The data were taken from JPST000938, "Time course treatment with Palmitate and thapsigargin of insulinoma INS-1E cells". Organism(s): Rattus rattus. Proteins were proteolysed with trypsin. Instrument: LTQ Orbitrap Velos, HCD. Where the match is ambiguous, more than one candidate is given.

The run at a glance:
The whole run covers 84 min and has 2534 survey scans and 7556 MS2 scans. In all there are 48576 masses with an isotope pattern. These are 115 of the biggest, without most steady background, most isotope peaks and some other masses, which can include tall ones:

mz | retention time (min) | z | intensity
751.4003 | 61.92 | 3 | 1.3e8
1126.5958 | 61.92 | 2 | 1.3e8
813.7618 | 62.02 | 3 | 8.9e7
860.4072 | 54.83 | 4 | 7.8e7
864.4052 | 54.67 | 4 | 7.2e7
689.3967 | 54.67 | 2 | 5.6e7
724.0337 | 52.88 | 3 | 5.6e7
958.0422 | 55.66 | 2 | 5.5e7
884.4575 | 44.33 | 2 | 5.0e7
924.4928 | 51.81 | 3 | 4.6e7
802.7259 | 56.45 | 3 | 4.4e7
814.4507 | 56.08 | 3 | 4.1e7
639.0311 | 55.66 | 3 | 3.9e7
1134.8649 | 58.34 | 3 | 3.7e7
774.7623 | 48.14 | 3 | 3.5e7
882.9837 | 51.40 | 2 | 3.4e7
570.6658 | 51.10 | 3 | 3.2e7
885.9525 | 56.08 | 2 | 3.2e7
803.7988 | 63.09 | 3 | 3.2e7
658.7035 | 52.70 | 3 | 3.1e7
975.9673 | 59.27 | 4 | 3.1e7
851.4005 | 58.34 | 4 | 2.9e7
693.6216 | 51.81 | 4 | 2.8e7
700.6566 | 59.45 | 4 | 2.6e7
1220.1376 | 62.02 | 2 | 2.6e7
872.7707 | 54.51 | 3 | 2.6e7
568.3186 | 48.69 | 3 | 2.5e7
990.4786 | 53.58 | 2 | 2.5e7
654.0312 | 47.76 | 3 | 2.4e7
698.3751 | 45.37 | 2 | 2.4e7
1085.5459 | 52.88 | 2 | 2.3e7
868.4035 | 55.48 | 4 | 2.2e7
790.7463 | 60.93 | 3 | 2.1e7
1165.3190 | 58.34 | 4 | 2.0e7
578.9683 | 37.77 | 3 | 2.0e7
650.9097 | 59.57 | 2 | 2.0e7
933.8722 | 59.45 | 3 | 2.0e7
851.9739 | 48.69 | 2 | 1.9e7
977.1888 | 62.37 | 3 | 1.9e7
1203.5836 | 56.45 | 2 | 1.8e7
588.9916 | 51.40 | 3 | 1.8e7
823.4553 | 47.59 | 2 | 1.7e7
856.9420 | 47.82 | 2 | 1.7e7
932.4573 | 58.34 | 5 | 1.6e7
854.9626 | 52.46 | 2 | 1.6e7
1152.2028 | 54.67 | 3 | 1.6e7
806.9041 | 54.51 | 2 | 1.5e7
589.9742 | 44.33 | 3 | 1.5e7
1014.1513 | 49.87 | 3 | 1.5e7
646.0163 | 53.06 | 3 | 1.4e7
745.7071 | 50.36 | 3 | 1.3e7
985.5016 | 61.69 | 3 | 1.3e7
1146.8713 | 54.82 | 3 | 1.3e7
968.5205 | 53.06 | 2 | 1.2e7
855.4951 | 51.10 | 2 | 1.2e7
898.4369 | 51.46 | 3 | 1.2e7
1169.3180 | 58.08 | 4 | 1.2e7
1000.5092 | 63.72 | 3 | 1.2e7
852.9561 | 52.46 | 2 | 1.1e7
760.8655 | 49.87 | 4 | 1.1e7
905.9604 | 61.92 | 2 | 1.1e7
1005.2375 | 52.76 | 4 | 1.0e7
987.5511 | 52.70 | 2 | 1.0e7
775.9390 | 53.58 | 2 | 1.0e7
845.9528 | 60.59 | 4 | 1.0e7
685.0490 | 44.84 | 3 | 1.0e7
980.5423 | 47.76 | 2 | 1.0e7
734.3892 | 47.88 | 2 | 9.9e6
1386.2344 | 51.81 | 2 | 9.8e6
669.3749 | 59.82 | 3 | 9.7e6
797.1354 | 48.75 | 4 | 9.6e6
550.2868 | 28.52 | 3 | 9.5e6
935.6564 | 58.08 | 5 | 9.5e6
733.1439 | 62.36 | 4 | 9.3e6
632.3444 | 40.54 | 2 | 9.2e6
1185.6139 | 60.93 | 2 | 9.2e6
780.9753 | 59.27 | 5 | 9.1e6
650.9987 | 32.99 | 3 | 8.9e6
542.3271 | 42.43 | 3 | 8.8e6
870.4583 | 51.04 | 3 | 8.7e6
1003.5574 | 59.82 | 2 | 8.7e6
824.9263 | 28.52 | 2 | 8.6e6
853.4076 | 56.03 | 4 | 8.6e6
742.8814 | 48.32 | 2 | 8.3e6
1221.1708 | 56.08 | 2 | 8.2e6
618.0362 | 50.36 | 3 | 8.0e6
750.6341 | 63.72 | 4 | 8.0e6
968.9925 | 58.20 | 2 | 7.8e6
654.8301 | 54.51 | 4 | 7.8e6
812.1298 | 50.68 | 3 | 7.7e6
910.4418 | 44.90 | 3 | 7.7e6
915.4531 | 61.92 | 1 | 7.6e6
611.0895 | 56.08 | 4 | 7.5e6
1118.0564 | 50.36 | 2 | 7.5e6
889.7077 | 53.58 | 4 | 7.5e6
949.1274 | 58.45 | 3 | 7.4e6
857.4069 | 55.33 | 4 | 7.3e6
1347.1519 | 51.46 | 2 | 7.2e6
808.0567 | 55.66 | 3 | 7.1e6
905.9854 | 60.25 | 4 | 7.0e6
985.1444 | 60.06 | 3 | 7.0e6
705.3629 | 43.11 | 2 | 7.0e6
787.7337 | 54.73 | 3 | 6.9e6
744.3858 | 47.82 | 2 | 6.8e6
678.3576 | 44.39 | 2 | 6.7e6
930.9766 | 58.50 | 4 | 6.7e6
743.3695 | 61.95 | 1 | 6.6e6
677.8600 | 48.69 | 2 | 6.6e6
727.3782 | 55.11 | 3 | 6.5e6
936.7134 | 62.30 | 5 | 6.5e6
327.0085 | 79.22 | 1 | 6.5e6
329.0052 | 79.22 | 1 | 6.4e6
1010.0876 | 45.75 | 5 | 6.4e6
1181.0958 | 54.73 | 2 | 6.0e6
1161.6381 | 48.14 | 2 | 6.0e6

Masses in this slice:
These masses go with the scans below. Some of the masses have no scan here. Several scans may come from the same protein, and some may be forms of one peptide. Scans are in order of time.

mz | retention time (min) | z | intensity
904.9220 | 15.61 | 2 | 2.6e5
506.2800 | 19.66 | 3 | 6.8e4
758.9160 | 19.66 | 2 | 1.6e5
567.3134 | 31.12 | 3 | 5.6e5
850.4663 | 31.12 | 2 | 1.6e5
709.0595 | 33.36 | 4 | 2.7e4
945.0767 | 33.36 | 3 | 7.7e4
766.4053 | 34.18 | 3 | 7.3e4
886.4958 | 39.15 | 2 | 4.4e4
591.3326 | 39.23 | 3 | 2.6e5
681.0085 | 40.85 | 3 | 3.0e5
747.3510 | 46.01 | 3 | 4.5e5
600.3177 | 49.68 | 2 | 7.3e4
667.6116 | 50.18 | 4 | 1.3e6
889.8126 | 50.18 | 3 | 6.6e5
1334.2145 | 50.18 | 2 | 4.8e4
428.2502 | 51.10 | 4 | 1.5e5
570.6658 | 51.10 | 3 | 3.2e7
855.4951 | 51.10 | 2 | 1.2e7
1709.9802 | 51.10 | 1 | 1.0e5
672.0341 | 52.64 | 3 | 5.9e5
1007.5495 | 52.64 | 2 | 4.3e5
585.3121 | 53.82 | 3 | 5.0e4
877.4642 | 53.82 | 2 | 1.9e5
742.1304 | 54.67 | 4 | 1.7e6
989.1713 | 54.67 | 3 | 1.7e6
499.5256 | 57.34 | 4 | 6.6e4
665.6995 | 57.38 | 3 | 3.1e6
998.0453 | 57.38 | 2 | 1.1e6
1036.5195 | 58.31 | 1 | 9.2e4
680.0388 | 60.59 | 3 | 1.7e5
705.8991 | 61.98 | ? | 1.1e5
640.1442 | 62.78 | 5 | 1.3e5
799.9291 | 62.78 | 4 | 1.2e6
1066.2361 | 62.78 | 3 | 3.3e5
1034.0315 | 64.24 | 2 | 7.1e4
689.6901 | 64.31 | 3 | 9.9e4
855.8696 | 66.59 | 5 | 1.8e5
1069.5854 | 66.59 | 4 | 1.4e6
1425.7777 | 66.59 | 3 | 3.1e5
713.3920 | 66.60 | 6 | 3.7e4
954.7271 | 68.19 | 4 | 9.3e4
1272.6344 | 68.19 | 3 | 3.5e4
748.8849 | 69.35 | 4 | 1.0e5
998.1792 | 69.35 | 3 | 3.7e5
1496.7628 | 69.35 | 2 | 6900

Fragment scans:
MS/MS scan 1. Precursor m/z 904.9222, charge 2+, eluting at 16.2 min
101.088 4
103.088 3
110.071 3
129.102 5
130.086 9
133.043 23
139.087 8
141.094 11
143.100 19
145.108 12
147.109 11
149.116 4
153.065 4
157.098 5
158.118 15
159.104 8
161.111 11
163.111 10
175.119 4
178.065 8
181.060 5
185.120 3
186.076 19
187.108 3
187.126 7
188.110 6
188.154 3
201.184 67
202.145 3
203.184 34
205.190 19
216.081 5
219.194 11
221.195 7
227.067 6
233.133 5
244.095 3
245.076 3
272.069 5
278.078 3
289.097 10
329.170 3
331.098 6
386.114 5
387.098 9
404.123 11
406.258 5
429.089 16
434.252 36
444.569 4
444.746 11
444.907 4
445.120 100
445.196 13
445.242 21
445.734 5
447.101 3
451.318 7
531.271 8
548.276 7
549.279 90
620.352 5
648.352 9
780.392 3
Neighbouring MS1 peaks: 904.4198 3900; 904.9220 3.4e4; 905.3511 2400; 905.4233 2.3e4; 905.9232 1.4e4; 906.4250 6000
Proposed sequence: (+304.21)-EDFSDFGDFVGNR [0.60]
Ion assignments: 175.119 (y1), 445.242 (y4), 434.252 (b1), 549.279 (b2), 531.271 (b2-H2O), 406.258 (a1)

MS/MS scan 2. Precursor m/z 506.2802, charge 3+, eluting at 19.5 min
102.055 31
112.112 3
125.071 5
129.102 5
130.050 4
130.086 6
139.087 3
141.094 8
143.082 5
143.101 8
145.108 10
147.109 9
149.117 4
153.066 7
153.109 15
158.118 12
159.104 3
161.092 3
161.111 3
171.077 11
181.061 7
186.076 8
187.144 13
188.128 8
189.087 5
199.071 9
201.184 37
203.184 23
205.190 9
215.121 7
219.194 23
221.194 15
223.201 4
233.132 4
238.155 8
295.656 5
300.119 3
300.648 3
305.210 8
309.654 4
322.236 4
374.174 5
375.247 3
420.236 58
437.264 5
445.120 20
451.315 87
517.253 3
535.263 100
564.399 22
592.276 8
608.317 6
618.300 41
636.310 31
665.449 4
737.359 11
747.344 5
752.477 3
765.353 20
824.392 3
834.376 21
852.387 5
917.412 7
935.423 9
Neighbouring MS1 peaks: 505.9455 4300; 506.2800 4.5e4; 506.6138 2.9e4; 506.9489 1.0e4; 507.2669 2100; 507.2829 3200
Proposed sequence: (+304.21)-DDTESTLK(+304.21) [0.99]
Ion assignments: 451.315 (y1), 564.399 (y2), 665.449 (y3), 752.477 (y4), 420.236 (b1), 535.263 (b2), 636.310 (b3), 765.353 (b4), 852.387 (b5), 517.253 (b2-H2O), 618.300 (b3-H2O), 747.344 (b4-H2O), 834.376 (b5-H2O), 935.423 (b6-H2O), 608.317 (a3), 737.359 (a4), 824.392 (a5), 161.092 (internal-ST-CO), 171.077 (internal-ST-H2O), 189.087 (internal-ST), 102.055 (imm(E)), 305.210 (intact tag)

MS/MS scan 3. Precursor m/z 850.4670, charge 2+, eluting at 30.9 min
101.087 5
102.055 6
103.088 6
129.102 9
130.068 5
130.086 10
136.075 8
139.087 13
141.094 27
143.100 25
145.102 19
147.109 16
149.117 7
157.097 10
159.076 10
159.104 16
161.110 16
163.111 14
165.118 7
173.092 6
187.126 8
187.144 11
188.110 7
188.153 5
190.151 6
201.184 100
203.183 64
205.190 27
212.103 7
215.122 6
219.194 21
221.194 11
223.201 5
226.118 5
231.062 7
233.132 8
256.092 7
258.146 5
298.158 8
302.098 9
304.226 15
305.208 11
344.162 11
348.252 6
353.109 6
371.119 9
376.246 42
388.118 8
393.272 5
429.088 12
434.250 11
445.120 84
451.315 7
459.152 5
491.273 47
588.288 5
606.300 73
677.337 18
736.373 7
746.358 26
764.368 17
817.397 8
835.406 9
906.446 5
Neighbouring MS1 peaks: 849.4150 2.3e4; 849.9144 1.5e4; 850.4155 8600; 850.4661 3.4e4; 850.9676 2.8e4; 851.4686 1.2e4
Proposed sequence: (+304.21)-ADDASAATIEK(+304.21) [0.99]
Ion assignments: 451.315 (y1), 376.246 (b1), 491.273 (b2), 606.300 (b3), 677.337 (b4), 764.368 (b5), 835.406 (b6), 906.446 (b7), 588.288 (b3-H2O), 746.358 (b5-H2O), 817.397 (b6-H2O), 348.252 (a1), 736.373 (a5), 302.098 (internal-DDA), 102.055 (imm(E)), 305.208 (intact tag)

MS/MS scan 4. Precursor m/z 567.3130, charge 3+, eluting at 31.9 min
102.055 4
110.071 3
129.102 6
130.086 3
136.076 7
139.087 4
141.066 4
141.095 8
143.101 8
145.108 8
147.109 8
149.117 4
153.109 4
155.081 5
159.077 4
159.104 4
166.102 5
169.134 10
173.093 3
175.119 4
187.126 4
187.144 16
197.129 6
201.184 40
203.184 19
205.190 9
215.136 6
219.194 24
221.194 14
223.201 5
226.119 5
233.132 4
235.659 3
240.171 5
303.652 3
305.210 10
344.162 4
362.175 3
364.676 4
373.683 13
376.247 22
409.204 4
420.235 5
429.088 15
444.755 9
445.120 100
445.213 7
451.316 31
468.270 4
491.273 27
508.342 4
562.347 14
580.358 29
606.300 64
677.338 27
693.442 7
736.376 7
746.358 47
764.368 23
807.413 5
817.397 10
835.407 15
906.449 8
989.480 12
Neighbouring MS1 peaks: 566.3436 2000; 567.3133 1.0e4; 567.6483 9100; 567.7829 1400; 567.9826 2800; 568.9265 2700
Same neutral mass as scan 3, in a different charge state. Shared peaks include that scan's b1, b2, b3, b4, b5, b6, b7 and y1.
Proposed sequence: (+304.21)-ADDASAATIEK(+304.21) [0.99]
Ion assignments: 451.316 (y1), 580.358 (y2), 693.442 (y3), 376.247 (b1), 491.273 (b2), 606.300 (b3), 677.338 (b4), 764.368 (b5), 835.407 (b6), 906.449 (b7), 562.347 (y2-H2O), 746.358 (b5-H2O), 817.397 (b6-H2O), 989.480 (b8-H2O), 736.376 (a5), 807.413 (a6), 141.066 (internal-AS-H2O), 155.081 (internal-AT-H2O), 159.077 (internal-AS), 173.093 (internal-AT), 187.144 (internal-TI-CO), 197.129 (internal-TI-H2O), 215.136 (internal-TI), 102.055 (imm(E)), 305.210 (intact tag)

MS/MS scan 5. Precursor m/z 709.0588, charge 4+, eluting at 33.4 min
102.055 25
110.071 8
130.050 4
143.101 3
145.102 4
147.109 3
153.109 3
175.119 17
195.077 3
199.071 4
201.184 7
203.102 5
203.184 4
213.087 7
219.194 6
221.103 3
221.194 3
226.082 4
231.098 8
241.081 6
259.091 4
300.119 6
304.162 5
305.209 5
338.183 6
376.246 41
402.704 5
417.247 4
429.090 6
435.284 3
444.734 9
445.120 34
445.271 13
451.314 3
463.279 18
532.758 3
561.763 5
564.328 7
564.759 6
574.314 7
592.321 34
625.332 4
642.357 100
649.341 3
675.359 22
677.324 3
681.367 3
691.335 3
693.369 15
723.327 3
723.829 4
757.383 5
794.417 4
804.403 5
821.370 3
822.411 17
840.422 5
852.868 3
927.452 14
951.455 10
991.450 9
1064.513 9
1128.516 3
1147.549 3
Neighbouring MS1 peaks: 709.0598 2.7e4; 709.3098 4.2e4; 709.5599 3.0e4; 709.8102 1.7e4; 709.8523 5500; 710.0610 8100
Proposed sequence: (+304.21)-ASETEENGSDSFM(+15.99)HSM(+15.99)DPQLER [0.99]
Ion assignments: 175.119 (y1), 304.162 (y2), 417.247 (y3), 642.357 (y5), 757.383 (y6), 991.450 (y8), 1128.516 (y9), 564.759 (y9²⁺), 376.246 (b1), 463.279 (b2), 592.321 (b3), 693.369 (b4), 822.411 (b5), 951.455 (b6), 625.332 (y5-NH3), 840.422 (y7-CH4SO), 927.452 (y8-CH4SO), 1064.513 (y9-CH4SO), 532.758 (y9-CH4SO²⁺), 445.271 (b2-H2O), 574.314 (b3-H2O), 675.359 (b4-H2O), 804.403 (b5-H2O), 435.284 (a2), 564.328 (a3), 794.417 (a5), 203.102 (internal-ET-CO), 213.087 (internal-DP), 231.098 (internal-ET), 241.081 (internal-EE-H2O), 259.091 (internal-EE), 102.055 (imm(E)), 110.071 (imm(H)), 305.209 (intact tag)

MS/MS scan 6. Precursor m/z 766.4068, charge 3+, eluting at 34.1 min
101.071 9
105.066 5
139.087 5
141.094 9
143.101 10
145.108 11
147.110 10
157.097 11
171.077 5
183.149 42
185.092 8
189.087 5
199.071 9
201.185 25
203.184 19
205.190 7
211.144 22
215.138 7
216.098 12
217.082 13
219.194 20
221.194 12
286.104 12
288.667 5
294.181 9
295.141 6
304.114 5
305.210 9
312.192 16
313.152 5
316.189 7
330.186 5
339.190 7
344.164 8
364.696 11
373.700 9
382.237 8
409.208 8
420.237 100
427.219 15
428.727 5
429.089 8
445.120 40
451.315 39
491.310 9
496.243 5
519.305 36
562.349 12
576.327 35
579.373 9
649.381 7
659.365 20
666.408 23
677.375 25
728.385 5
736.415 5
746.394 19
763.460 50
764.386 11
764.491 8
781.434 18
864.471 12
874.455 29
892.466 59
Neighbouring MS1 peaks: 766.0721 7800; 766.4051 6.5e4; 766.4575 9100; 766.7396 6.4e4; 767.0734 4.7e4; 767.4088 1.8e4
Proposed sequence: (+304.21)-DVGTSQPLTDSEPSQK(+304.21) [0.80]; alternatively (+304.21)-DVGTSQPLTDESPSQK(+304.21) [0.20]
These differ by one swap of neighbours.
Ion assignments (best match): 451.315 (y1), 579.373 (y2), 666.408 (y3), 763.460 (y4), 382.237 (y4²⁺), 420.237 (b1), 519.305 (b2), 576.327 (b3), 677.375 (b4), 892.466 (b6), 562.349 (y2-NH3), 649.381 (y3-NH3), 659.365 (b4-H2O), 746.394 (b5-H2O), 874.455 (b6-H2O), 491.310 (a2), 864.471 (a6), 157.097 (internal-VG), 171.077 (internal-TS-H2O), 183.149 (internal-PL-CO), 185.092 (internal-PS), 189.087 (internal-TS), 199.071 (internal-TD-H2O), 211.144 (internal-PL), 215.138 (internal-LT), 216.098 (internal-SQ), 217.082 (internal-TD), 286.104 (internal-TDS-H2O), 294.181 (internal-PLT-H2O), 295.141 (internal-SQP-H2O), 304.114 (internal-TDS), 312.192 (internal-PLT), 313.152 (internal-SQP), 427.219 (internal-PLTD), 101.071 (imm(Q)), 305.210 (intact tag)

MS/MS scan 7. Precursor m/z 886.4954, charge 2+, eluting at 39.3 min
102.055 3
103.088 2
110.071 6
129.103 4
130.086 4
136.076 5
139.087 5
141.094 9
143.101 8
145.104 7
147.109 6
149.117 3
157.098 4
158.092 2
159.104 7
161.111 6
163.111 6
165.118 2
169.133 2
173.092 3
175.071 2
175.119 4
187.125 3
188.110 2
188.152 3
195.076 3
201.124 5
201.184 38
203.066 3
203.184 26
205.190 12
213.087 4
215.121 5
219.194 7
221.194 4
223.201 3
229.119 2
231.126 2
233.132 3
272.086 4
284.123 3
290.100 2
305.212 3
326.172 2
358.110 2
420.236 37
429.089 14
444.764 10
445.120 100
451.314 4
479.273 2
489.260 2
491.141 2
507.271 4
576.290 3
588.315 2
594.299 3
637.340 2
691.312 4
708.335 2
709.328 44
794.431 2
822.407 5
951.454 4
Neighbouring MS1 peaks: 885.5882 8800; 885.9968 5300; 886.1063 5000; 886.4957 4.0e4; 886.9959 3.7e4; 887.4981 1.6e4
Proposed sequence: (+304.21)-DSSDIETAVVK(+304.21) [0.99]
Ion assignments: 451.314 (y1), 420.236 (b1), 507.271 (b2), 594.299 (b3), 709.328 (b4), 822.407 (b5), 951.454 (b6), 489.260 (b2-H2O), 576.290 (b3-H2O), 691.312 (b4-H2O), 479.273 (a2), 272.086 (internal-SSD-H2O), 290.100 (internal-SSD), 102.055 (imm(E)), 305.212 (intact tag)

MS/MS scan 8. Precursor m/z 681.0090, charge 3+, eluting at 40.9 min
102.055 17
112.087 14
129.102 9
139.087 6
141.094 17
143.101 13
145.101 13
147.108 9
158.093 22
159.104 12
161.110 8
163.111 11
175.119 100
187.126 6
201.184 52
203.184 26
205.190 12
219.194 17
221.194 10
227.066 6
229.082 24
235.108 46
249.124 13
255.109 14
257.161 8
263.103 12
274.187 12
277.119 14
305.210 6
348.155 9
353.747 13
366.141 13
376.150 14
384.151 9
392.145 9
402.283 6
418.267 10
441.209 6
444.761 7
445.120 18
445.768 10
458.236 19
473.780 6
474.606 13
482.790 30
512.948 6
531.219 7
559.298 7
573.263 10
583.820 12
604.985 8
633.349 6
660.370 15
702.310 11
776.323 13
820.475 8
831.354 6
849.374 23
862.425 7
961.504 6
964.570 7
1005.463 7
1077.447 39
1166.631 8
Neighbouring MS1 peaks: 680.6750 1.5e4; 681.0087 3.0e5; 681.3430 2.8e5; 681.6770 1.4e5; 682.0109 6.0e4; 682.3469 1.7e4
Proposed sequence: (+42.01)-ADFEDRVSDEEK(+304.21)VR [0.99]
Ion assignments: 175.119 (y1), 274.187 (y2), 353.747 (y3²⁺), 418.267 (y4²⁺), 964.570 (y5), 482.790 (y5²⁺), 1166.631 (y7), 583.820 (y7²⁺), 633.349 (y8²⁺), 604.985 (y12³⁺), 229.082 (b2), 376.150 (b3), 776.323 (b6), 1077.447 (b9), 158.093 (y1-NH3), 257.161 (y2-NH3), 473.780 (y5-H2O²⁺), 348.155 (a3), 392.145 (internal-DFE), 458.236 (internal-DRVS), 102.055 (imm(E)), 112.087 (imm(R-NH3)), 305.210 (intact tag)

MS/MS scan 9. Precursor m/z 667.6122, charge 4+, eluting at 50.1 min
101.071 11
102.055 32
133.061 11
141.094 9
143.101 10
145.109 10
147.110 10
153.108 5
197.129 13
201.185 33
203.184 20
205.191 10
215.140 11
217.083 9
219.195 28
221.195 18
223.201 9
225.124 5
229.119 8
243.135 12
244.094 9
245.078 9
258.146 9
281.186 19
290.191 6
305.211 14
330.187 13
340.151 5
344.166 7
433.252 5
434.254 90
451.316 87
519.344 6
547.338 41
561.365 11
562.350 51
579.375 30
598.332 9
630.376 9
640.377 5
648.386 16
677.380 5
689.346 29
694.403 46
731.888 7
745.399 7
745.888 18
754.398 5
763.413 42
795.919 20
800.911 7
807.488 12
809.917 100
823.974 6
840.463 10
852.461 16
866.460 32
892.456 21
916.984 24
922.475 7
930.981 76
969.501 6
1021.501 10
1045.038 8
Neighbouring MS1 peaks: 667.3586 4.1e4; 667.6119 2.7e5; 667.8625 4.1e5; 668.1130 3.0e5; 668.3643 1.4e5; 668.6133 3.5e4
Proposed sequence: (+304.21)-ELTDEEAERLQLEIDQK(+304.21) [0.99]
Ion assignments: 451.316 (y1), 579.375 (y2), 290.191 (y2²⁺), 694.403 (y3), 807.488 (y4), 823.974 (y11²⁺), 745.399 (y16³⁺), 434.254 (b1), 547.338 (b2), 648.386 (b3), 763.413 (b4), 892.456 (b5), 1021.501 (b6), 689.346 (b9²⁺), 745.888 (b10²⁺), 809.917 (b11²⁺), 866.460 (b12²⁺), 930.981 (b13²⁺), 1045.038 (b15²⁺), 561.365 (y2-H2O), 562.350 (y2-NH3), 677.380 (y3-NH3), 630.376 (b3-H2O), 800.911 (b11-H2O²⁺), 922.475 (b13-NH3²⁺), 519.344 (a2), 197.129 (internal-LT-H2O), 215.140 (internal-LT), 217.083 (internal-TD), 225.124 (internal-LE-H2O), 229.119 (internal-ID), 243.135 (internal-LE), 244.094 (internal-DQ), 245.078 (internal-DE), 101.071 (imm(Q)), 102.055 (imm(E)), 305.211 (intact tag)

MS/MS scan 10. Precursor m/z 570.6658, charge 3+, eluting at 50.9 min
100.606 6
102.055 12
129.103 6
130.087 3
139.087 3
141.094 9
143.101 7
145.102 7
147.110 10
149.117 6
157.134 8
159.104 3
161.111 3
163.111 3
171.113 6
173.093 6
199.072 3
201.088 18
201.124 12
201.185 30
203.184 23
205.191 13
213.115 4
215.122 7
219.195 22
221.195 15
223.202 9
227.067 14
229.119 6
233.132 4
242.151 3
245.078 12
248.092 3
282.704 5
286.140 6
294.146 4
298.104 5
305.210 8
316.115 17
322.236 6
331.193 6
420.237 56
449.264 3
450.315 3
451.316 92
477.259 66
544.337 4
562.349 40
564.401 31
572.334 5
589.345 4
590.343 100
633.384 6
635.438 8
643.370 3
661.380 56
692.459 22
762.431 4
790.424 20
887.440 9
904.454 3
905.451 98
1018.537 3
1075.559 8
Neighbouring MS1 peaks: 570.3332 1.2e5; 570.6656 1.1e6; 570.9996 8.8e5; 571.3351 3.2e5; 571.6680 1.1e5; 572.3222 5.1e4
Proposed sequence: (+304.21)-DGLAEDLGALK(+304.21) [0.99]
Ion assignments: 451.316 (y1), 564.401 (y2), 282.704 (y2²⁺), 635.438 (y3), 692.459 (y4), 420.237 (b1), 477.259 (b2), 590.343 (b3), 661.380 (b4), 790.424 (b5), 905.451 (b6), 1018.537 (b7), 1075.559 (b8), 572.334 (b3-H2O), 643.370 (b4-H2O), 887.440 (b6-H2O), 449.264 (a2), 562.349 (a3), 633.384 (a4), 762.431 (a5), 171.113 (internal-GL), 173.093 (internal-AE-CO), 201.088 (internal-AE), 201.124 (internal-DL-CO), 227.067 (internal-ED-H2O), 229.119 (internal-DL), 242.151 (internal-GLA), 245.078 (internal-ED), 286.140 (internal-DLG), 298.104 (internal-AED-H2O), 316.115 (internal-AED), 102.055 (imm(E)), 305.210 (intact tag)

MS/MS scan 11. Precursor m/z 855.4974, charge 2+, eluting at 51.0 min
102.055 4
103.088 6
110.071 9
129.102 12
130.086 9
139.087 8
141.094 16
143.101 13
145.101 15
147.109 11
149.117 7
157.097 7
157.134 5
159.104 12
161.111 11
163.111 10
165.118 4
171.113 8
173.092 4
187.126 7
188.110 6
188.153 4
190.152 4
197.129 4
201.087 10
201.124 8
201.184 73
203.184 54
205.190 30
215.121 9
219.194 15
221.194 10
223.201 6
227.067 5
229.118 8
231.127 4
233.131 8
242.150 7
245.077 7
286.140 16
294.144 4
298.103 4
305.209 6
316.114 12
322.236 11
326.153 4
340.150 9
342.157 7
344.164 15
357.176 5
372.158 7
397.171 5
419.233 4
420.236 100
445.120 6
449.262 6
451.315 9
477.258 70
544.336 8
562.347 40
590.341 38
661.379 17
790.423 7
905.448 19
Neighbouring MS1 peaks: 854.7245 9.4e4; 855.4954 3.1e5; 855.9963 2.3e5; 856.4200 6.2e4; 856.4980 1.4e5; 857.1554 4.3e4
Same neutral mass as scan 10, in a different charge state and at about the same time. Recurring here: scan 10's b1, b2, b3, b4, b5, b6 and y1.
Proposed sequence: (+304.21)-DGLAEDLGALK(+304.21) [0.99]
Ion assignments: 451.315 (y1), 420.236 (b1), 477.258 (b2), 590.341 (b3), 661.379 (b4), 790.423 (b5), 905.448 (b6), 449.262 (a2), 562.347 (a3), 242.150 (internal-GLA), 286.140 (internal-DLG), 298.103 (internal-AED-H2O), 316.114 (internal-AED), 357.176 (internal-DLGA), 102.055 (imm(E)), 305.209 (intact tag)

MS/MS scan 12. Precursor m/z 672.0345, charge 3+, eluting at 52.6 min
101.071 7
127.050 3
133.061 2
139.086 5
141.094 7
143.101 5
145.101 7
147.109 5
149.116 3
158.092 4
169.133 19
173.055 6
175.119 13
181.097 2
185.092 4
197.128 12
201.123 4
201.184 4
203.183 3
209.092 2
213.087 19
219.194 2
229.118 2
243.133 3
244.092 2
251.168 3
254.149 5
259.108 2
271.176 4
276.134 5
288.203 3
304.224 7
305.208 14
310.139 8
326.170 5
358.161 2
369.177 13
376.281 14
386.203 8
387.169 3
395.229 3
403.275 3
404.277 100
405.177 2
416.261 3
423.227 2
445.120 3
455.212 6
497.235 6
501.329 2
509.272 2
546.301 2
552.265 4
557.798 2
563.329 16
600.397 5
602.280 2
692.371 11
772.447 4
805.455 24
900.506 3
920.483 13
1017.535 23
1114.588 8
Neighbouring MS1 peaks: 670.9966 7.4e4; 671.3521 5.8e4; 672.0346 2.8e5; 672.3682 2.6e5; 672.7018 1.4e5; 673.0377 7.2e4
Proposed sequence: (+304.21)-VPVGDQPPDIEFQIR [0.99]
Ion assignments: 175.119 (y1), 288.203 (y2), 416.261 (y3), 563.329 (y4), 692.371 (y5), 805.455 (y6), 920.483 (y7), 1017.535 (y8), 509.272 (y8²⁺), 1114.588 (y9), 557.798 (y9²⁺), 404.277 (b1), 501.329 (b2), 600.397 (b3), 772.447 (b5), 900.506 (b6), 158.092 (y1-NH3), 271.176 (y2-NH3), 546.301 (y4-NH3), 376.281 (a1), 169.133 (internal-PV-CO), 173.055 (internal-GD), 185.092 (internal-PD-CO), 197.128 (internal-PV), 201.123 (internal-DI-CO), 213.087 (internal-PD), 229.118 (internal-DI), 243.133 (internal-IE), 244.092 (internal-DQ), 254.149 (internal-PVG), 276.134 (internal-FQ), 310.139 (internal-PPD), 326.170 (internal-PDI), 358.161 (internal-DIE), 369.177 (internal-PVGD), 387.169 (internal-EFQ-H2O), 405.177 (internal-EFQ), 423.227 (internal-PPDI), 455.212 (internal-PDIE), 497.235 (internal-PVGDQ), 552.265 (internal-PPDIE), 602.280 (internal-PDIEF), 101.071 (imm(Q)), 305.208 (intact tag)

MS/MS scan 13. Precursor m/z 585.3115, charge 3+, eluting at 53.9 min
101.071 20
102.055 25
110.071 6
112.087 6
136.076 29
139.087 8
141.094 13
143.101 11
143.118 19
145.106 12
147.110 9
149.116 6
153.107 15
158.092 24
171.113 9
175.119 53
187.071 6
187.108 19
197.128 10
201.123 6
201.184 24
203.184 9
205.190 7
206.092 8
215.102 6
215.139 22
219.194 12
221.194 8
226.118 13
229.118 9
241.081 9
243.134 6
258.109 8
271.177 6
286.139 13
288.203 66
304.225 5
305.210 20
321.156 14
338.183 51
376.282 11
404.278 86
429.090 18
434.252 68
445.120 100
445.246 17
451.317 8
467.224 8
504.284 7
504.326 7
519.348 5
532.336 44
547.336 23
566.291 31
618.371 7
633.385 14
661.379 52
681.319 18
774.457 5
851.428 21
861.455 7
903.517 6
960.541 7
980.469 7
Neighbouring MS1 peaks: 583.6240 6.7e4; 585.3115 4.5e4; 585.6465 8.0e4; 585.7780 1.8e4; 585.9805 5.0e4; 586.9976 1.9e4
Proposed sequence: (+304.21)-VQELEGLDVEYR [0.99]
Ion assignments: 175.119 (y1), 338.183 (y2), 467.224 (y3), 566.291 (y4), 681.319 (y5), 851.428 (y7), 980.469 (y8), 404.278 (b1), 532.336 (b2), 661.379 (b3), 774.457 (b4), 903.517 (b5), 960.541 (b6), 158.092 (y1-NH3), 321.156 (y2-NH3), 376.282 (a1), 633.385 (a3), 143.118 (internal-GL-CO), 171.113 (internal-GL), 187.071 (internal-EG), 187.108 (internal-DV-CO), 201.123 (internal-LD-CO), 215.102 (internal-DV), 215.139 (internal-EL-CO), 229.118 (internal-LD), 243.134 (internal-EL), 258.109 (internal-QE), 286.139 (internal-GLD), 101.071 (imm(Q)), 102.055 (imm(E)), 112.087 (imm(R-NH3)), 136.076 (imm(Y)), 305.210 (intact tag)

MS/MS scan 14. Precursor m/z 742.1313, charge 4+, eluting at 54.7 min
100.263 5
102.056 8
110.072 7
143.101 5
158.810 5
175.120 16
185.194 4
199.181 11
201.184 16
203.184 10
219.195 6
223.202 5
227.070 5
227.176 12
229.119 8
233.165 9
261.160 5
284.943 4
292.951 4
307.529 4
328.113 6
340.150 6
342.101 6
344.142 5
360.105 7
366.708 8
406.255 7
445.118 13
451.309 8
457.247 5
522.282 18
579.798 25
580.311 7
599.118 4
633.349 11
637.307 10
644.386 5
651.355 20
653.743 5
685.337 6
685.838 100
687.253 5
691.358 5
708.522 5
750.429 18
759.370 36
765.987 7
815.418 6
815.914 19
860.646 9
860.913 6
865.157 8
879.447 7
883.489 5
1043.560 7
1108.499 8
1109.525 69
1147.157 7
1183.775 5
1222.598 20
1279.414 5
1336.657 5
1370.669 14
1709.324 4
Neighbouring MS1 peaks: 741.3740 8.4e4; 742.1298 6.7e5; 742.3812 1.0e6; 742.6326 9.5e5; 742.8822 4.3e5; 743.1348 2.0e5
Proposed sequence: (+304.21)-TSGTVEDDLIIFPDDC(+57.02)EFK(+304.21)R [0.99]
Ion assignments: 175.120 (y1), 1043.560 (y5), 522.282 (y5²⁺), 579.798 (y6²⁺), 637.307 (y7²⁺), 1370.669 (y8), 685.838 (y8²⁺), 759.370 (y9²⁺), 815.914 (y10²⁺), 406.255 (b1), 651.355 (b4), 750.429 (b5), 1109.525 (b8), 1222.598 (b9), 633.349 (b4-H2O), 199.181 (internal-LI-CO), 227.176 (internal-LI), 229.119 (internal-VE), 233.165 (internal-IF-CO), 261.160 (internal-IF), 328.113 (internal-PDD), 344.142 (internal-VED), 360.105 (internal-EDD), 102.056 (imm(E))

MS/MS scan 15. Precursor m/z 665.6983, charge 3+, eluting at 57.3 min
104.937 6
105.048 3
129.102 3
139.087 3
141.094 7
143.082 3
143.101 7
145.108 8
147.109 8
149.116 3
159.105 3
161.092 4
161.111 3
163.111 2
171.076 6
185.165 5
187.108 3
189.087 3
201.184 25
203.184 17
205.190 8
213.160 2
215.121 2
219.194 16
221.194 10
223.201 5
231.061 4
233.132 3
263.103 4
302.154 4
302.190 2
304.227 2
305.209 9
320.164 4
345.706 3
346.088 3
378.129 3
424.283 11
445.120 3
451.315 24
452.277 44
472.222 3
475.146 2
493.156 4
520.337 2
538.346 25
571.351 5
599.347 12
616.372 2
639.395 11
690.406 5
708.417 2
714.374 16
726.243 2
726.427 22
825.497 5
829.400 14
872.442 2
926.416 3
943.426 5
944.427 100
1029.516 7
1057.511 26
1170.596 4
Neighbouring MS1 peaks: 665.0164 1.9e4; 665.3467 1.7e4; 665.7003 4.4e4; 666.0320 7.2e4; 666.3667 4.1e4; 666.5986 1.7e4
Proposed sequence: (+304.21)-FFDDDLLVSTSK(+304.21) [0.99]
Ion assignments: 451.315 (y1), 538.346 (y2), 639.395 (y3), 726.427 (y4), 825.497 (y5), 452.277 (b1), 599.347 (b2), 714.374 (b3), 829.400 (b4), 944.427 (b5), 1057.511 (b6), 1170.596 (b7), 520.337 (y2-H2O), 708.417 (y4-H2O), 926.416 (b5-H2O), 424.283 (a1), 571.351 (a2), 1029.516 (a6), 161.092 (internal-ST-CO), 171.076 (internal-ST-H2O), 185.165 (internal-LV-CO), 187.108 (internal-VS), 189.087 (internal-ST), 213.160 (internal-LV), 231.061 (internal-DD), 263.103 (internal-FD), 346.088 (internal-DDD), 378.129 (internal-FDD), 493.156 (internal-FDDD), 305.209 (intact tag)

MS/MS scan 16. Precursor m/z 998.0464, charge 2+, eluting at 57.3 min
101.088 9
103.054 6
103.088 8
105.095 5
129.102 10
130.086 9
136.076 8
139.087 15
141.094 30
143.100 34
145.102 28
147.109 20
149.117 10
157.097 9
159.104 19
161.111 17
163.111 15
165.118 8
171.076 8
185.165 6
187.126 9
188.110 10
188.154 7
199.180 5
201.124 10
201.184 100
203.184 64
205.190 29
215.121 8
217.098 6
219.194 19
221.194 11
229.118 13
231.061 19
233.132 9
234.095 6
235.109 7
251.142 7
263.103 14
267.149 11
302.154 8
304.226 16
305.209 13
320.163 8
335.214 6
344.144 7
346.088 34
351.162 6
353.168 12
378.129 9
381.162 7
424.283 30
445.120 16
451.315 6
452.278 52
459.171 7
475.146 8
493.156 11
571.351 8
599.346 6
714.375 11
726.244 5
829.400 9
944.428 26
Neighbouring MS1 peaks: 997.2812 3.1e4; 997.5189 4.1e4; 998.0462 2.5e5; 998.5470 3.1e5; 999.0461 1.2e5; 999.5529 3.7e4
The same neutral mass as scan 15, at another charge and at about the same time. Recurring here: scan 15's b1, b2, b3, b4, b5 and y1.
Proposed sequence: (+304.21)-FFDDDLLVSTSK(+304.21) [0.99]
Ion assignments: 451.315 (y1), 452.278 (b1), 599.346 (b2), 714.375 (b3), 829.400 (b4), 944.428 (b5), 424.283 (a1), 571.351 (a2), 305.209 (intact tag)

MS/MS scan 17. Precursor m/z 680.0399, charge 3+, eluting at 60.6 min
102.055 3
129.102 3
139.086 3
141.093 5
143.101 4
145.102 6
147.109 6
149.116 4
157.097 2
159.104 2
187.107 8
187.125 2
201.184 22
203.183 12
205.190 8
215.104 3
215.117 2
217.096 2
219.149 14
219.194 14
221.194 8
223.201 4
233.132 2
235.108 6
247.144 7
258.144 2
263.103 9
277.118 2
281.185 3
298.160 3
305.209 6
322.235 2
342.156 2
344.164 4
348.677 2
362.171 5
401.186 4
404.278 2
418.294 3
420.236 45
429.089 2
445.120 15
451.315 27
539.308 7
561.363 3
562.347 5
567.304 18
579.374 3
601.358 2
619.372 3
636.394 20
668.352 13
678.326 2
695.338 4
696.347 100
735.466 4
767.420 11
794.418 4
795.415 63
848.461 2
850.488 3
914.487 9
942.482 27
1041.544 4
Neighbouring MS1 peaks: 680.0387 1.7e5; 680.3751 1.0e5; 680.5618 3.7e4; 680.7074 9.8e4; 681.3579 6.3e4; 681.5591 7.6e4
Proposed sequence: (+304.21)-DFEVFVFDVGQK(+304.21) [0.99]
Ion assignments: 451.315 (y1), 579.374 (y2), 636.394 (y3), 735.466 (y4), 850.488 (y5), 420.236 (b1), 567.304 (b2), 696.347 (b3), 795.415 (b4), 942.482 (b5), 1041.544 (b6), 561.363 (y2-H2O), 562.347 (y2-NH3), 619.372 (y3-NH3), 539.308 (a2), 668.352 (a3), 767.420 (a4), 914.487 (a5), 129.102 (internal-VG-CO), 157.097 (internal-VG), 187.107 (internal-DV-CO), 215.104 (internal-DV), 219.149 (internal-VF-CO), 235.108 (internal-FD-CO), 247.144 (internal-VF), 263.103 (internal-FD), 277.118 (internal-FE), 362.171 (internal-VFD), 102.055 (imm(E)), 305.209 (intact tag)

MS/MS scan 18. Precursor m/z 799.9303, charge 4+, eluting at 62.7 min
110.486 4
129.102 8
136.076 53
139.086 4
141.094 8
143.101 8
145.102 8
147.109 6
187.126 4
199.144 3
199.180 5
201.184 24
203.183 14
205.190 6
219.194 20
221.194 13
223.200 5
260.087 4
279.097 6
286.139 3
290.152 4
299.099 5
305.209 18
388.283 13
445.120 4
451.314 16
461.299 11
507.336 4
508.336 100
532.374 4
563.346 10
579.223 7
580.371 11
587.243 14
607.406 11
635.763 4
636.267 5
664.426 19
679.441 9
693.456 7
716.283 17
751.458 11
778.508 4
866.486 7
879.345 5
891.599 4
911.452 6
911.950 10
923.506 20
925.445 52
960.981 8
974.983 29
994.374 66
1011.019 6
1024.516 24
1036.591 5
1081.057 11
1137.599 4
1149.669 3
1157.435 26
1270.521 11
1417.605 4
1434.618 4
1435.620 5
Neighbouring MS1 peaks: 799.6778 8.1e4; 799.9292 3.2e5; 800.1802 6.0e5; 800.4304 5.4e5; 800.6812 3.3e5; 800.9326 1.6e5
Proposed sequence: (+42.01)-GTRDDEYDYLFK(+304.21)VVLIGDSGVGK(+304.21) [0.99]
Ion assignments: 451.314 (y1), 508.336 (y2), 607.406 (y3), 664.426 (y4), 751.458 (y5), 866.486 (y6), 923.506 (y7), 1036.591 (y8), 1149.669 (y9), 587.243 (b5), 716.283 (b6), 879.345 (b7), 994.374 (b8), 1157.435 (b9), 579.223 (b9²⁺), 1270.521 (b10), 635.763 (b10²⁺), 925.445 (b12²⁺), 974.983 (b13²⁺), 1024.516 (b14²⁺), 1081.057 (b15²⁺), 1137.599 (b16²⁺), 199.144 (internal-VV), 260.087 (internal-GDS), 279.097 (internal-YD), 286.139 (internal-IGD), 532.374 (internal-K(+304.21)V), 580.371 (internal-FK(+304.21)), 679.441 (internal-FK(+304.21)V), 693.456 (internal-LFK(+304.21)), 778.508 (internal-FK(+304.21)VV), 136.076 (imm(Y)), 305.209 (intact tag), 636.267 (b10²⁺ iso1)

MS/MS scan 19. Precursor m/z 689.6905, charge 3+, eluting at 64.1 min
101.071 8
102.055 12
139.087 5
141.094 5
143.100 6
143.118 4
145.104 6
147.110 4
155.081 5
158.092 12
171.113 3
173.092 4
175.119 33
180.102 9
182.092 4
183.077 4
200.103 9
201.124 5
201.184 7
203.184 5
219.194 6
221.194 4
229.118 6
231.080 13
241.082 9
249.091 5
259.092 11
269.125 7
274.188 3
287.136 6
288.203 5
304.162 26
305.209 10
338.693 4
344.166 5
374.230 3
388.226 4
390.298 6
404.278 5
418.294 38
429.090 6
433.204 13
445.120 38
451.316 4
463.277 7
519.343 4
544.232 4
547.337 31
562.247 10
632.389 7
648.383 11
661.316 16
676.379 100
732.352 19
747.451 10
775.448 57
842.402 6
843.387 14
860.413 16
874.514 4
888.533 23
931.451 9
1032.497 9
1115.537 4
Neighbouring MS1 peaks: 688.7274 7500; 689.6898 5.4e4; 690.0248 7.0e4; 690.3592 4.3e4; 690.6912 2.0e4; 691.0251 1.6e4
Proposed sequence: (+304.21)-IEEVLM(+15.99)TAQAVEEER [0.99]
Ion assignments: 175.119 (y1), 304.162 (y2), 433.204 (y3), 562.247 (y4), 661.316 (y5), 732.352 (y6), 860.413 (y7), 931.451 (y8), 1032.497 (y9), 418.294 (b1), 547.337 (b2), 676.379 (b3), 775.448 (b4), 888.533 (b5), 158.092 (y1-NH3), 287.136 (y2-NH3), 544.232 (y4-H2O), 842.402 (y7-H2O), 843.387 (y7-NH3), 1115.537 (y10-CH4SO), 390.298 (a1), 519.343 (a2), 648.383 (a3), 747.451 (a4), 143.118 (internal-AV-CO), 155.081 (internal-TA-H2O), 171.113 (internal-AV), 173.092 (internal-TA), 200.103 (internal-AQ), 201.124 (internal-EV-CO), 229.118 (internal-EV), 231.080 (internal-M(+15.99)T-H2O), 241.082 (internal-EE-H2O), 249.091 (internal-M(+15.99)T), 259.092 (internal-EE), 101.071 (imm(Q)), 102.055 (imm(E)), 305.209 (intact tag)

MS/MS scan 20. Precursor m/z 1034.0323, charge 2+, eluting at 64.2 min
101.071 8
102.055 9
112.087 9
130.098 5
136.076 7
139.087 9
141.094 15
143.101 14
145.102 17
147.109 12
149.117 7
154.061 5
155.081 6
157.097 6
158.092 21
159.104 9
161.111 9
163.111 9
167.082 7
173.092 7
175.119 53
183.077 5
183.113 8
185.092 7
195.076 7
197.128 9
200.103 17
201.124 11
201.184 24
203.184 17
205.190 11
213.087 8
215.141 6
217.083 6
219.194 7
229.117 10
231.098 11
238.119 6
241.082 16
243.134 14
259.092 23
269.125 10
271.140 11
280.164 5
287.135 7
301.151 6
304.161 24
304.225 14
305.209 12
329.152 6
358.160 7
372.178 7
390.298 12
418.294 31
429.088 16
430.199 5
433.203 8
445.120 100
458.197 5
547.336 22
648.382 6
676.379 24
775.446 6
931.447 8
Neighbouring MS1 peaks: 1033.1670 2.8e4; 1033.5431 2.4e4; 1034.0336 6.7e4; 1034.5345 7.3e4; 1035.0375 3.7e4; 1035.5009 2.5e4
Same neutral mass as scan 19, in a different charge state and at about the same time. Recurring here: that scan's b1, b2, b3, b4, y1, y2, y3 and y8.
Proposed sequence: (+304.21)-IEEVLM(+15.99)TAQAVEEER [0.99]
Ion assignments: 175.119 (y1), 304.161 (y2), 433.203 (y3), 931.447 (y8), 418.294 (b1), 547.336 (b2), 676.379 (b3), 775.446 (b4), 158.092 (y1-NH3), 287.135 (y2-NH3), 390.298 (a1), 648.382 (a3), 271.140 (internal-AQA), 301.151 (internal-TAQ), 358.160 (internal-EEV), 101.071 (imm(Q)), 102.055 (imm(E)), 112.087 (imm(R-NH3)), 305.209 (intact tag)

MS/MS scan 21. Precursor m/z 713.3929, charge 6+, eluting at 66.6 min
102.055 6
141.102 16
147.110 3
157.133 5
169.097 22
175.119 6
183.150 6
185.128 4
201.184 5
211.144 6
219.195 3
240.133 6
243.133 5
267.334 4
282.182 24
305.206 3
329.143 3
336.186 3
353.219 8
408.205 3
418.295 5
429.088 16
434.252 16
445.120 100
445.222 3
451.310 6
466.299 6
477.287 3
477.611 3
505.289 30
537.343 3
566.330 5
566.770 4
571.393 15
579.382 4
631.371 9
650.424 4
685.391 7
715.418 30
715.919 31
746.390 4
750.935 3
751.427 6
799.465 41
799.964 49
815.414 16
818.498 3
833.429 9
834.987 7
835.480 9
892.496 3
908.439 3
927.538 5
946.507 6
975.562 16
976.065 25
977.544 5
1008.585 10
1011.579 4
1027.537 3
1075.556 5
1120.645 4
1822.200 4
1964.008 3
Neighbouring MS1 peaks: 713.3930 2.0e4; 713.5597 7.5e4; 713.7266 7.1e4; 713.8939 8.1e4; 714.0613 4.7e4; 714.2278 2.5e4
Proposed sequence: (+304.21)-EAPSGSLEEDDLEPLALALAPALAPAPAPRPPQDLIGLR [0.90]
Ion assignments: 175.119 (y1), 571.393 (y5), 1008.585 (y9), 631.371 (y11²⁺), 715.418 (y13²⁺), 477.287 (y13³⁺), 750.935 (y14²⁺), 799.465 (y15²⁺), 834.987 (y16²⁺), 975.562 (y19²⁺), 434.252 (b1), 505.289 (b2), 746.390 (b5), 833.429 (b6), 946.507 (b7), 1075.556 (b8), 815.414 (b6-H2O), 240.133 (internal-APA), 282.182 (internal-PLA), 329.143 (internal-PSGS), 353.219 (internal-ALAP), 466.299 (internal-PLALA), 579.382 (internal-PLALAL), 102.055 (imm(E)), 715.919 (y13²⁺ iso1), 751.427 (y14²⁺ iso1), 799.964 (y15²⁺ iso1), 835.480 (y16²⁺ iso1), 976.065 (y19²⁺ iso1)

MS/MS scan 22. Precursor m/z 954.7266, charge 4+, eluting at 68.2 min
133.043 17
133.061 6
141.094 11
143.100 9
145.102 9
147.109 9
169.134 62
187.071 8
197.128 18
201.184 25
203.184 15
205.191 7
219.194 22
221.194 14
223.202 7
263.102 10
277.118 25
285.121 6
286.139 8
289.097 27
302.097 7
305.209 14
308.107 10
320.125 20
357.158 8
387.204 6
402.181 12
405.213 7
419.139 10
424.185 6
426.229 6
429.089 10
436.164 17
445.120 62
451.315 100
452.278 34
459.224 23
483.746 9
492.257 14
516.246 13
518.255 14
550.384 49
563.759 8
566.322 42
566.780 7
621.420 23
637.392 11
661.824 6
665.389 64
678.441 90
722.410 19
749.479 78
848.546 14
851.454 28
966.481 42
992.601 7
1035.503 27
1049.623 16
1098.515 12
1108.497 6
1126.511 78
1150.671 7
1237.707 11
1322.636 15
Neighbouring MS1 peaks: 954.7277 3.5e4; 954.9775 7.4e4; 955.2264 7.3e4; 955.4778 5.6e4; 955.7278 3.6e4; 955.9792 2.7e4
Proposed sequence: (+304.21)-FNVGEDC(+57.02)PVFDGLFEFC(+57.02)QLSTGGSVAGAVK(+304.21) [0.99]
Ion assignments: 451.315 (y1), 550.384 (y2), 621.420 (y3), 678.441 (y4), 749.479 (y5), 848.546 (y6), 992.601 (y8), 1049.623 (y9), 1150.671 (y10), 1237.707 (y11), 452.278 (b1), 566.322 (b2), 665.389 (b3), 722.410 (b4), 851.454 (b5), 966.481 (b6), 1126.511 (b7), 1322.636 (b9), 1108.497 (b7-H2O), 637.392 (a3), 1098.515 (a7), 169.134 (internal-PV-CO), 187.071 (internal-GE), 197.128 (internal-PV), 263.102 (internal-FD), 277.118 (internal-FE), 286.139 (internal-VGE), 289.097 (internal-C(+57.02)Q), 302.097 (internal-GED), 308.107 (internal-FC(+57.02)), 320.125 (internal-FDG), 357.158 (internal-C(+57.02)PV), 402.181 (internal-C(+57.02)QL), 424.185 (internal-FEF), 436.164 (internal-FC(+57.02)Q), 459.224 (internal-PVFD), 516.246 (internal-PVFDG), 133.043 (imm(C(cam))), 305.209 (intact tag)

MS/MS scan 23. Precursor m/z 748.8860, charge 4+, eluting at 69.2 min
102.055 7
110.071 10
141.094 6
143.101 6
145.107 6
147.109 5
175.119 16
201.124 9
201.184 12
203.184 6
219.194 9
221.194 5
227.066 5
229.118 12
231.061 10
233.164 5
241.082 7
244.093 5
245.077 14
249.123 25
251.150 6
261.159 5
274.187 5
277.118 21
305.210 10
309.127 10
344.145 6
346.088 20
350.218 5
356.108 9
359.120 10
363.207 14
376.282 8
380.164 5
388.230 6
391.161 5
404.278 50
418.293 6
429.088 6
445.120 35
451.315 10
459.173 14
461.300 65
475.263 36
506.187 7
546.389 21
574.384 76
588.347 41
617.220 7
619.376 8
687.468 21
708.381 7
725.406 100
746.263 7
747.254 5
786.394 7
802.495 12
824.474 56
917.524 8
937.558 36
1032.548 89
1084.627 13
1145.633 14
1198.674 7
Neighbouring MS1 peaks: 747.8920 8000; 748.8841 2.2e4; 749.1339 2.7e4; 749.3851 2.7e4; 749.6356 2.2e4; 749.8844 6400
Proposed sequence: (+304.21)-VGIIDDDIFEEDENFLVHLSNVR [0.99]
Ion assignments: 175.119 (y1), 274.187 (y2), 388.230 (y3), 475.263 (y4), 588.347 (y5), 725.406 (y6), 363.207 (y6²⁺), 824.474 (y7), 937.558 (y8), 1084.627 (y9), 1198.674 (y10), 786.394 (y13²⁺), 404.278 (b1), 461.300 (b2), 574.384 (b3), 687.468 (b4), 802.495 (b5), 917.524 (b6), 1032.548 (b7), 1145.633 (b8), 708.381 (y6-NH3), 376.282 (a1), 546.389 (a3), 201.124 (internal-LS), 227.066 (internal-ED-H2O), 229.118 (internal-ID), 231.061 (internal-DD), 233.164 (internal-IF-CO), 244.093 (internal-EN), 245.077 (internal-ED), 249.123 (internal-FE-CO), 251.150 (internal-HL), 261.159 (internal-IF), 277.118 (internal-FE), 344.145 (internal-IDD), 346.088 (internal-DDD), 350.218 (internal-LVH), 359.120 (internal-DEN), 391.161 (internal-ENF), 459.173 (internal-IDDD), 506.187 (internal-DENF), 102.055 (imm(E)), 110.071 (imm(H)), 305.210 (intact tag)

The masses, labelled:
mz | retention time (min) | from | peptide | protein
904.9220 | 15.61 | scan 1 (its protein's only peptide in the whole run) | (+304.21)-EDFSDFGDFVGNR (uncertain) | RCG59924 (A6HRU3), if the peptide is right (rests on one peptide)
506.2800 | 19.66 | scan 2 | (+304.21)-DDTESTLK(+304.21) | Sympk
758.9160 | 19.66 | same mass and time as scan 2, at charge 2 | (+304.21)-DDTESTLK(+304.21) | Sympk
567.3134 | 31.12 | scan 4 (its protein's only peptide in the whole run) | (+304.21)-ADDASAATIEK(+304.21) | Wbp11 (rests on one peptide)
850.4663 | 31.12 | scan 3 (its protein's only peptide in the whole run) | (+304.21)-ADDASAATIEK(+304.21) | Wbp11 (rests on one peptide)
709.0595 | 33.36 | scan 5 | (+304.21)-ASETEENGSDSFM(+15.99)HSM(+15.99)DPQLER | Dnm1
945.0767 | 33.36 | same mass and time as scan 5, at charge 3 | (+304.21)-ASETEENGSDSFM(+15.99)HSM(+15.99)DPQLER | Dnm1
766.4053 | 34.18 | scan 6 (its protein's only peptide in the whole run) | (+304.21)-DVGTSQPLTDSEPSQK(+304.21) (uncertain) | Gpatch4, if the peptide is right (rests on one peptide)
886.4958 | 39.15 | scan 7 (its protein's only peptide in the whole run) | (+304.21)-DSSDIETAVVK(+304.21) | Nsd1 (rests on one peptide)
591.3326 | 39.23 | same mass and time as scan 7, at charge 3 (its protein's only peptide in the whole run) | (+304.21)-DSSDIETAVVK(+304.21) | Nsd1 (rests on one peptide)
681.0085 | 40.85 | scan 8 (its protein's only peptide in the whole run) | (+42.01)-ADFEDRVSDEEK(+304.21)VR | Capza1 (rests on one peptide)
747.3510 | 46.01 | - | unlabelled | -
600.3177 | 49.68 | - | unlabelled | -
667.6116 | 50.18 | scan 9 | (+304.21)-ELTDEEAERLQLEIDQK(+304.21) | Nudc
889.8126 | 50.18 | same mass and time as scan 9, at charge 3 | (+304.21)-ELTDEEAERLQLEIDQK(+304.21) | Nudc
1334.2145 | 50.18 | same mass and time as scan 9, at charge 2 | (+304.21)-ELTDEEAERLQLEIDQK(+304.21) | Nudc
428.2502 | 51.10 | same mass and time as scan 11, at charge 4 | (+304.21)-DGLAEDLGALK(+304.21) | Prph
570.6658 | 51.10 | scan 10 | (+304.21)-DGLAEDLGALK(+304.21) | Prph
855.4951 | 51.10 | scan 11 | (+304.21)-DGLAEDLGALK(+304.21) | Prph
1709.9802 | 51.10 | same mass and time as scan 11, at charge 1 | (+304.21)-DGLAEDLGALK(+304.21) | Prph
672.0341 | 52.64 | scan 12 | (+304.21)-VPVGDQPPDIEFQIR | Dnm1
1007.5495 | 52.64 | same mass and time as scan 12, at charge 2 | (+304.21)-VPVGDQPPDIEFQIR | Dnm1
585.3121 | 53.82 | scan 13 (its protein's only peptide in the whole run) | (+304.21)-VQELEGLDVEYR | Clip2 (rests on one peptide)
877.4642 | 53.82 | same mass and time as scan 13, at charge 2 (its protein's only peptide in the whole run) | (+304.21)-VQELEGLDVEYR | Clip2 (rests on one peptide)
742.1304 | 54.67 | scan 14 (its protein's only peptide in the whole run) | (+304.21)-TSGTVEDDLIIFPDDC(+57.02)EFK(+304.21)R | Adrm1 (rests on one peptide)
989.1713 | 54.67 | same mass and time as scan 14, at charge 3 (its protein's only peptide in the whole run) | (+304.21)-TSGTVEDDLIIFPDDC(+57.02)EFK(+304.21)R | Adrm1 (rests on one peptide)
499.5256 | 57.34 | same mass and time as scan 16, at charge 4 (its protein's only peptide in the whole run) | (+304.21)-FFDDDLLVSTSK(+304.21) | Pde6d (rests on one peptide)
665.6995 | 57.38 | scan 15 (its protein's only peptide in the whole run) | (+304.21)-FFDDDLLVSTSK(+304.21) | Pde6d (rests on one peptide)
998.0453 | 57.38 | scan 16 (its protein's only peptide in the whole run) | (+304.21)-FFDDDLLVSTSK(+304.21) | Pde6d (rests on one peptide)
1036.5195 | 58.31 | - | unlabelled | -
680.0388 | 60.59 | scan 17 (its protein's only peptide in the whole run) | (+304.21)-DFEVFVFDVGQK(+304.21) | Ctbs (rests on one peptide)
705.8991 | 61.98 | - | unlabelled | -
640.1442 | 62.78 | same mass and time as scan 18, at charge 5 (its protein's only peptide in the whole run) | (+42.01)-GTRDDEYDYLFK(+304.21)VVLIGDSGVGK(+304.21) | Rab11a (or a close relative) (rests on one peptide)
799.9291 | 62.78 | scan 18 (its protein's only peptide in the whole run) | (+42.01)-GTRDDEYDYLFK(+304.21)VVLIGDSGVGK(+304.21) | Rab11a (or a close relative) (rests on one peptide)
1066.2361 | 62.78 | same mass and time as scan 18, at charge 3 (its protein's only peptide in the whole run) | (+42.01)-GTRDDEYDYLFK(+304.21)VVLIGDSGVGK(+304.21) | Rab11a (or a close relative) (rests on one peptide)
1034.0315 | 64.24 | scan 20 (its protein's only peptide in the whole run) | (+304.21)-IEEVLM(+15.99)TAQAVEEER | Arhgef12 (rests on one peptide)
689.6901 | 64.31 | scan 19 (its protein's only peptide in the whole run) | (+304.21)-IEEVLM(+15.99)TAQAVEEER | Arhgef12 (rests on one peptide)
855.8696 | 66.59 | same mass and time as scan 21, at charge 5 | (+304.21)-EAPSGSLEEDDLEPLALALAPALAPAPAPRPPQDLIGLR | Sympk
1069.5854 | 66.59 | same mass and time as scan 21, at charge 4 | (+304.21)-EAPSGSLEEDDLEPLALALAPALAPAPAPRPPQDLIGLR | Sympk
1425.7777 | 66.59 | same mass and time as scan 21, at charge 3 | (+304.21)-EAPSGSLEEDDLEPLALALAPALAPAPAPRPPQDLIGLR | Sympk
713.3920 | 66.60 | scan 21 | (+304.21)-EAPSGSLEEDDLEPLALALAPALAPAPAPRPPQDLIGLR | Sympk
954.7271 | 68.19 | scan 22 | (+304.21)-FNVGEDC(+57.02)PVFDGLFEFC(+57.02)QLSTGGSVAGAVK(+304.21) | Hdac2
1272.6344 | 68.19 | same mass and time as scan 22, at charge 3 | (+304.21)-FNVGEDC(+57.02)PVFDGLFEFC(+57.02)QLSTGGSVAGAVK(+304.21) | Hdac2
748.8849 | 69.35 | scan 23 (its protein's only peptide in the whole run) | (+304.21)-VGIIDDDIFEEDENFLVHLSNVR | Slc8a1 (rests on one peptide)
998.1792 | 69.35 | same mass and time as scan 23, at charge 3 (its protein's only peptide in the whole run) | (+304.21)-VGIIDDDIFEEDENFLVHLSNVR | Slc8a1 (rests on one peptide)
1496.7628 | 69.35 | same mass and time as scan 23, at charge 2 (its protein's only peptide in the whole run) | (+304.21)-VGIIDDDIFEEDENFLVHLSNVR | Slc8a1 (rests on one peptide)

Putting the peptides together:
- Scans 2 and 21: 2 peptides of Symplekin scaffold protein (Sympk, A0A0G2K1E5, Rattus norvegicus). These scans cover residues 469-476 and 1228-1266 of its 1398 residues.
- Scans 5 and 12: 2 peptides of Dynamin-1 (Dnm1, P21575, Rattus norvegicus). These scans cover residues 143-157 and 636-657 of its 864 residues.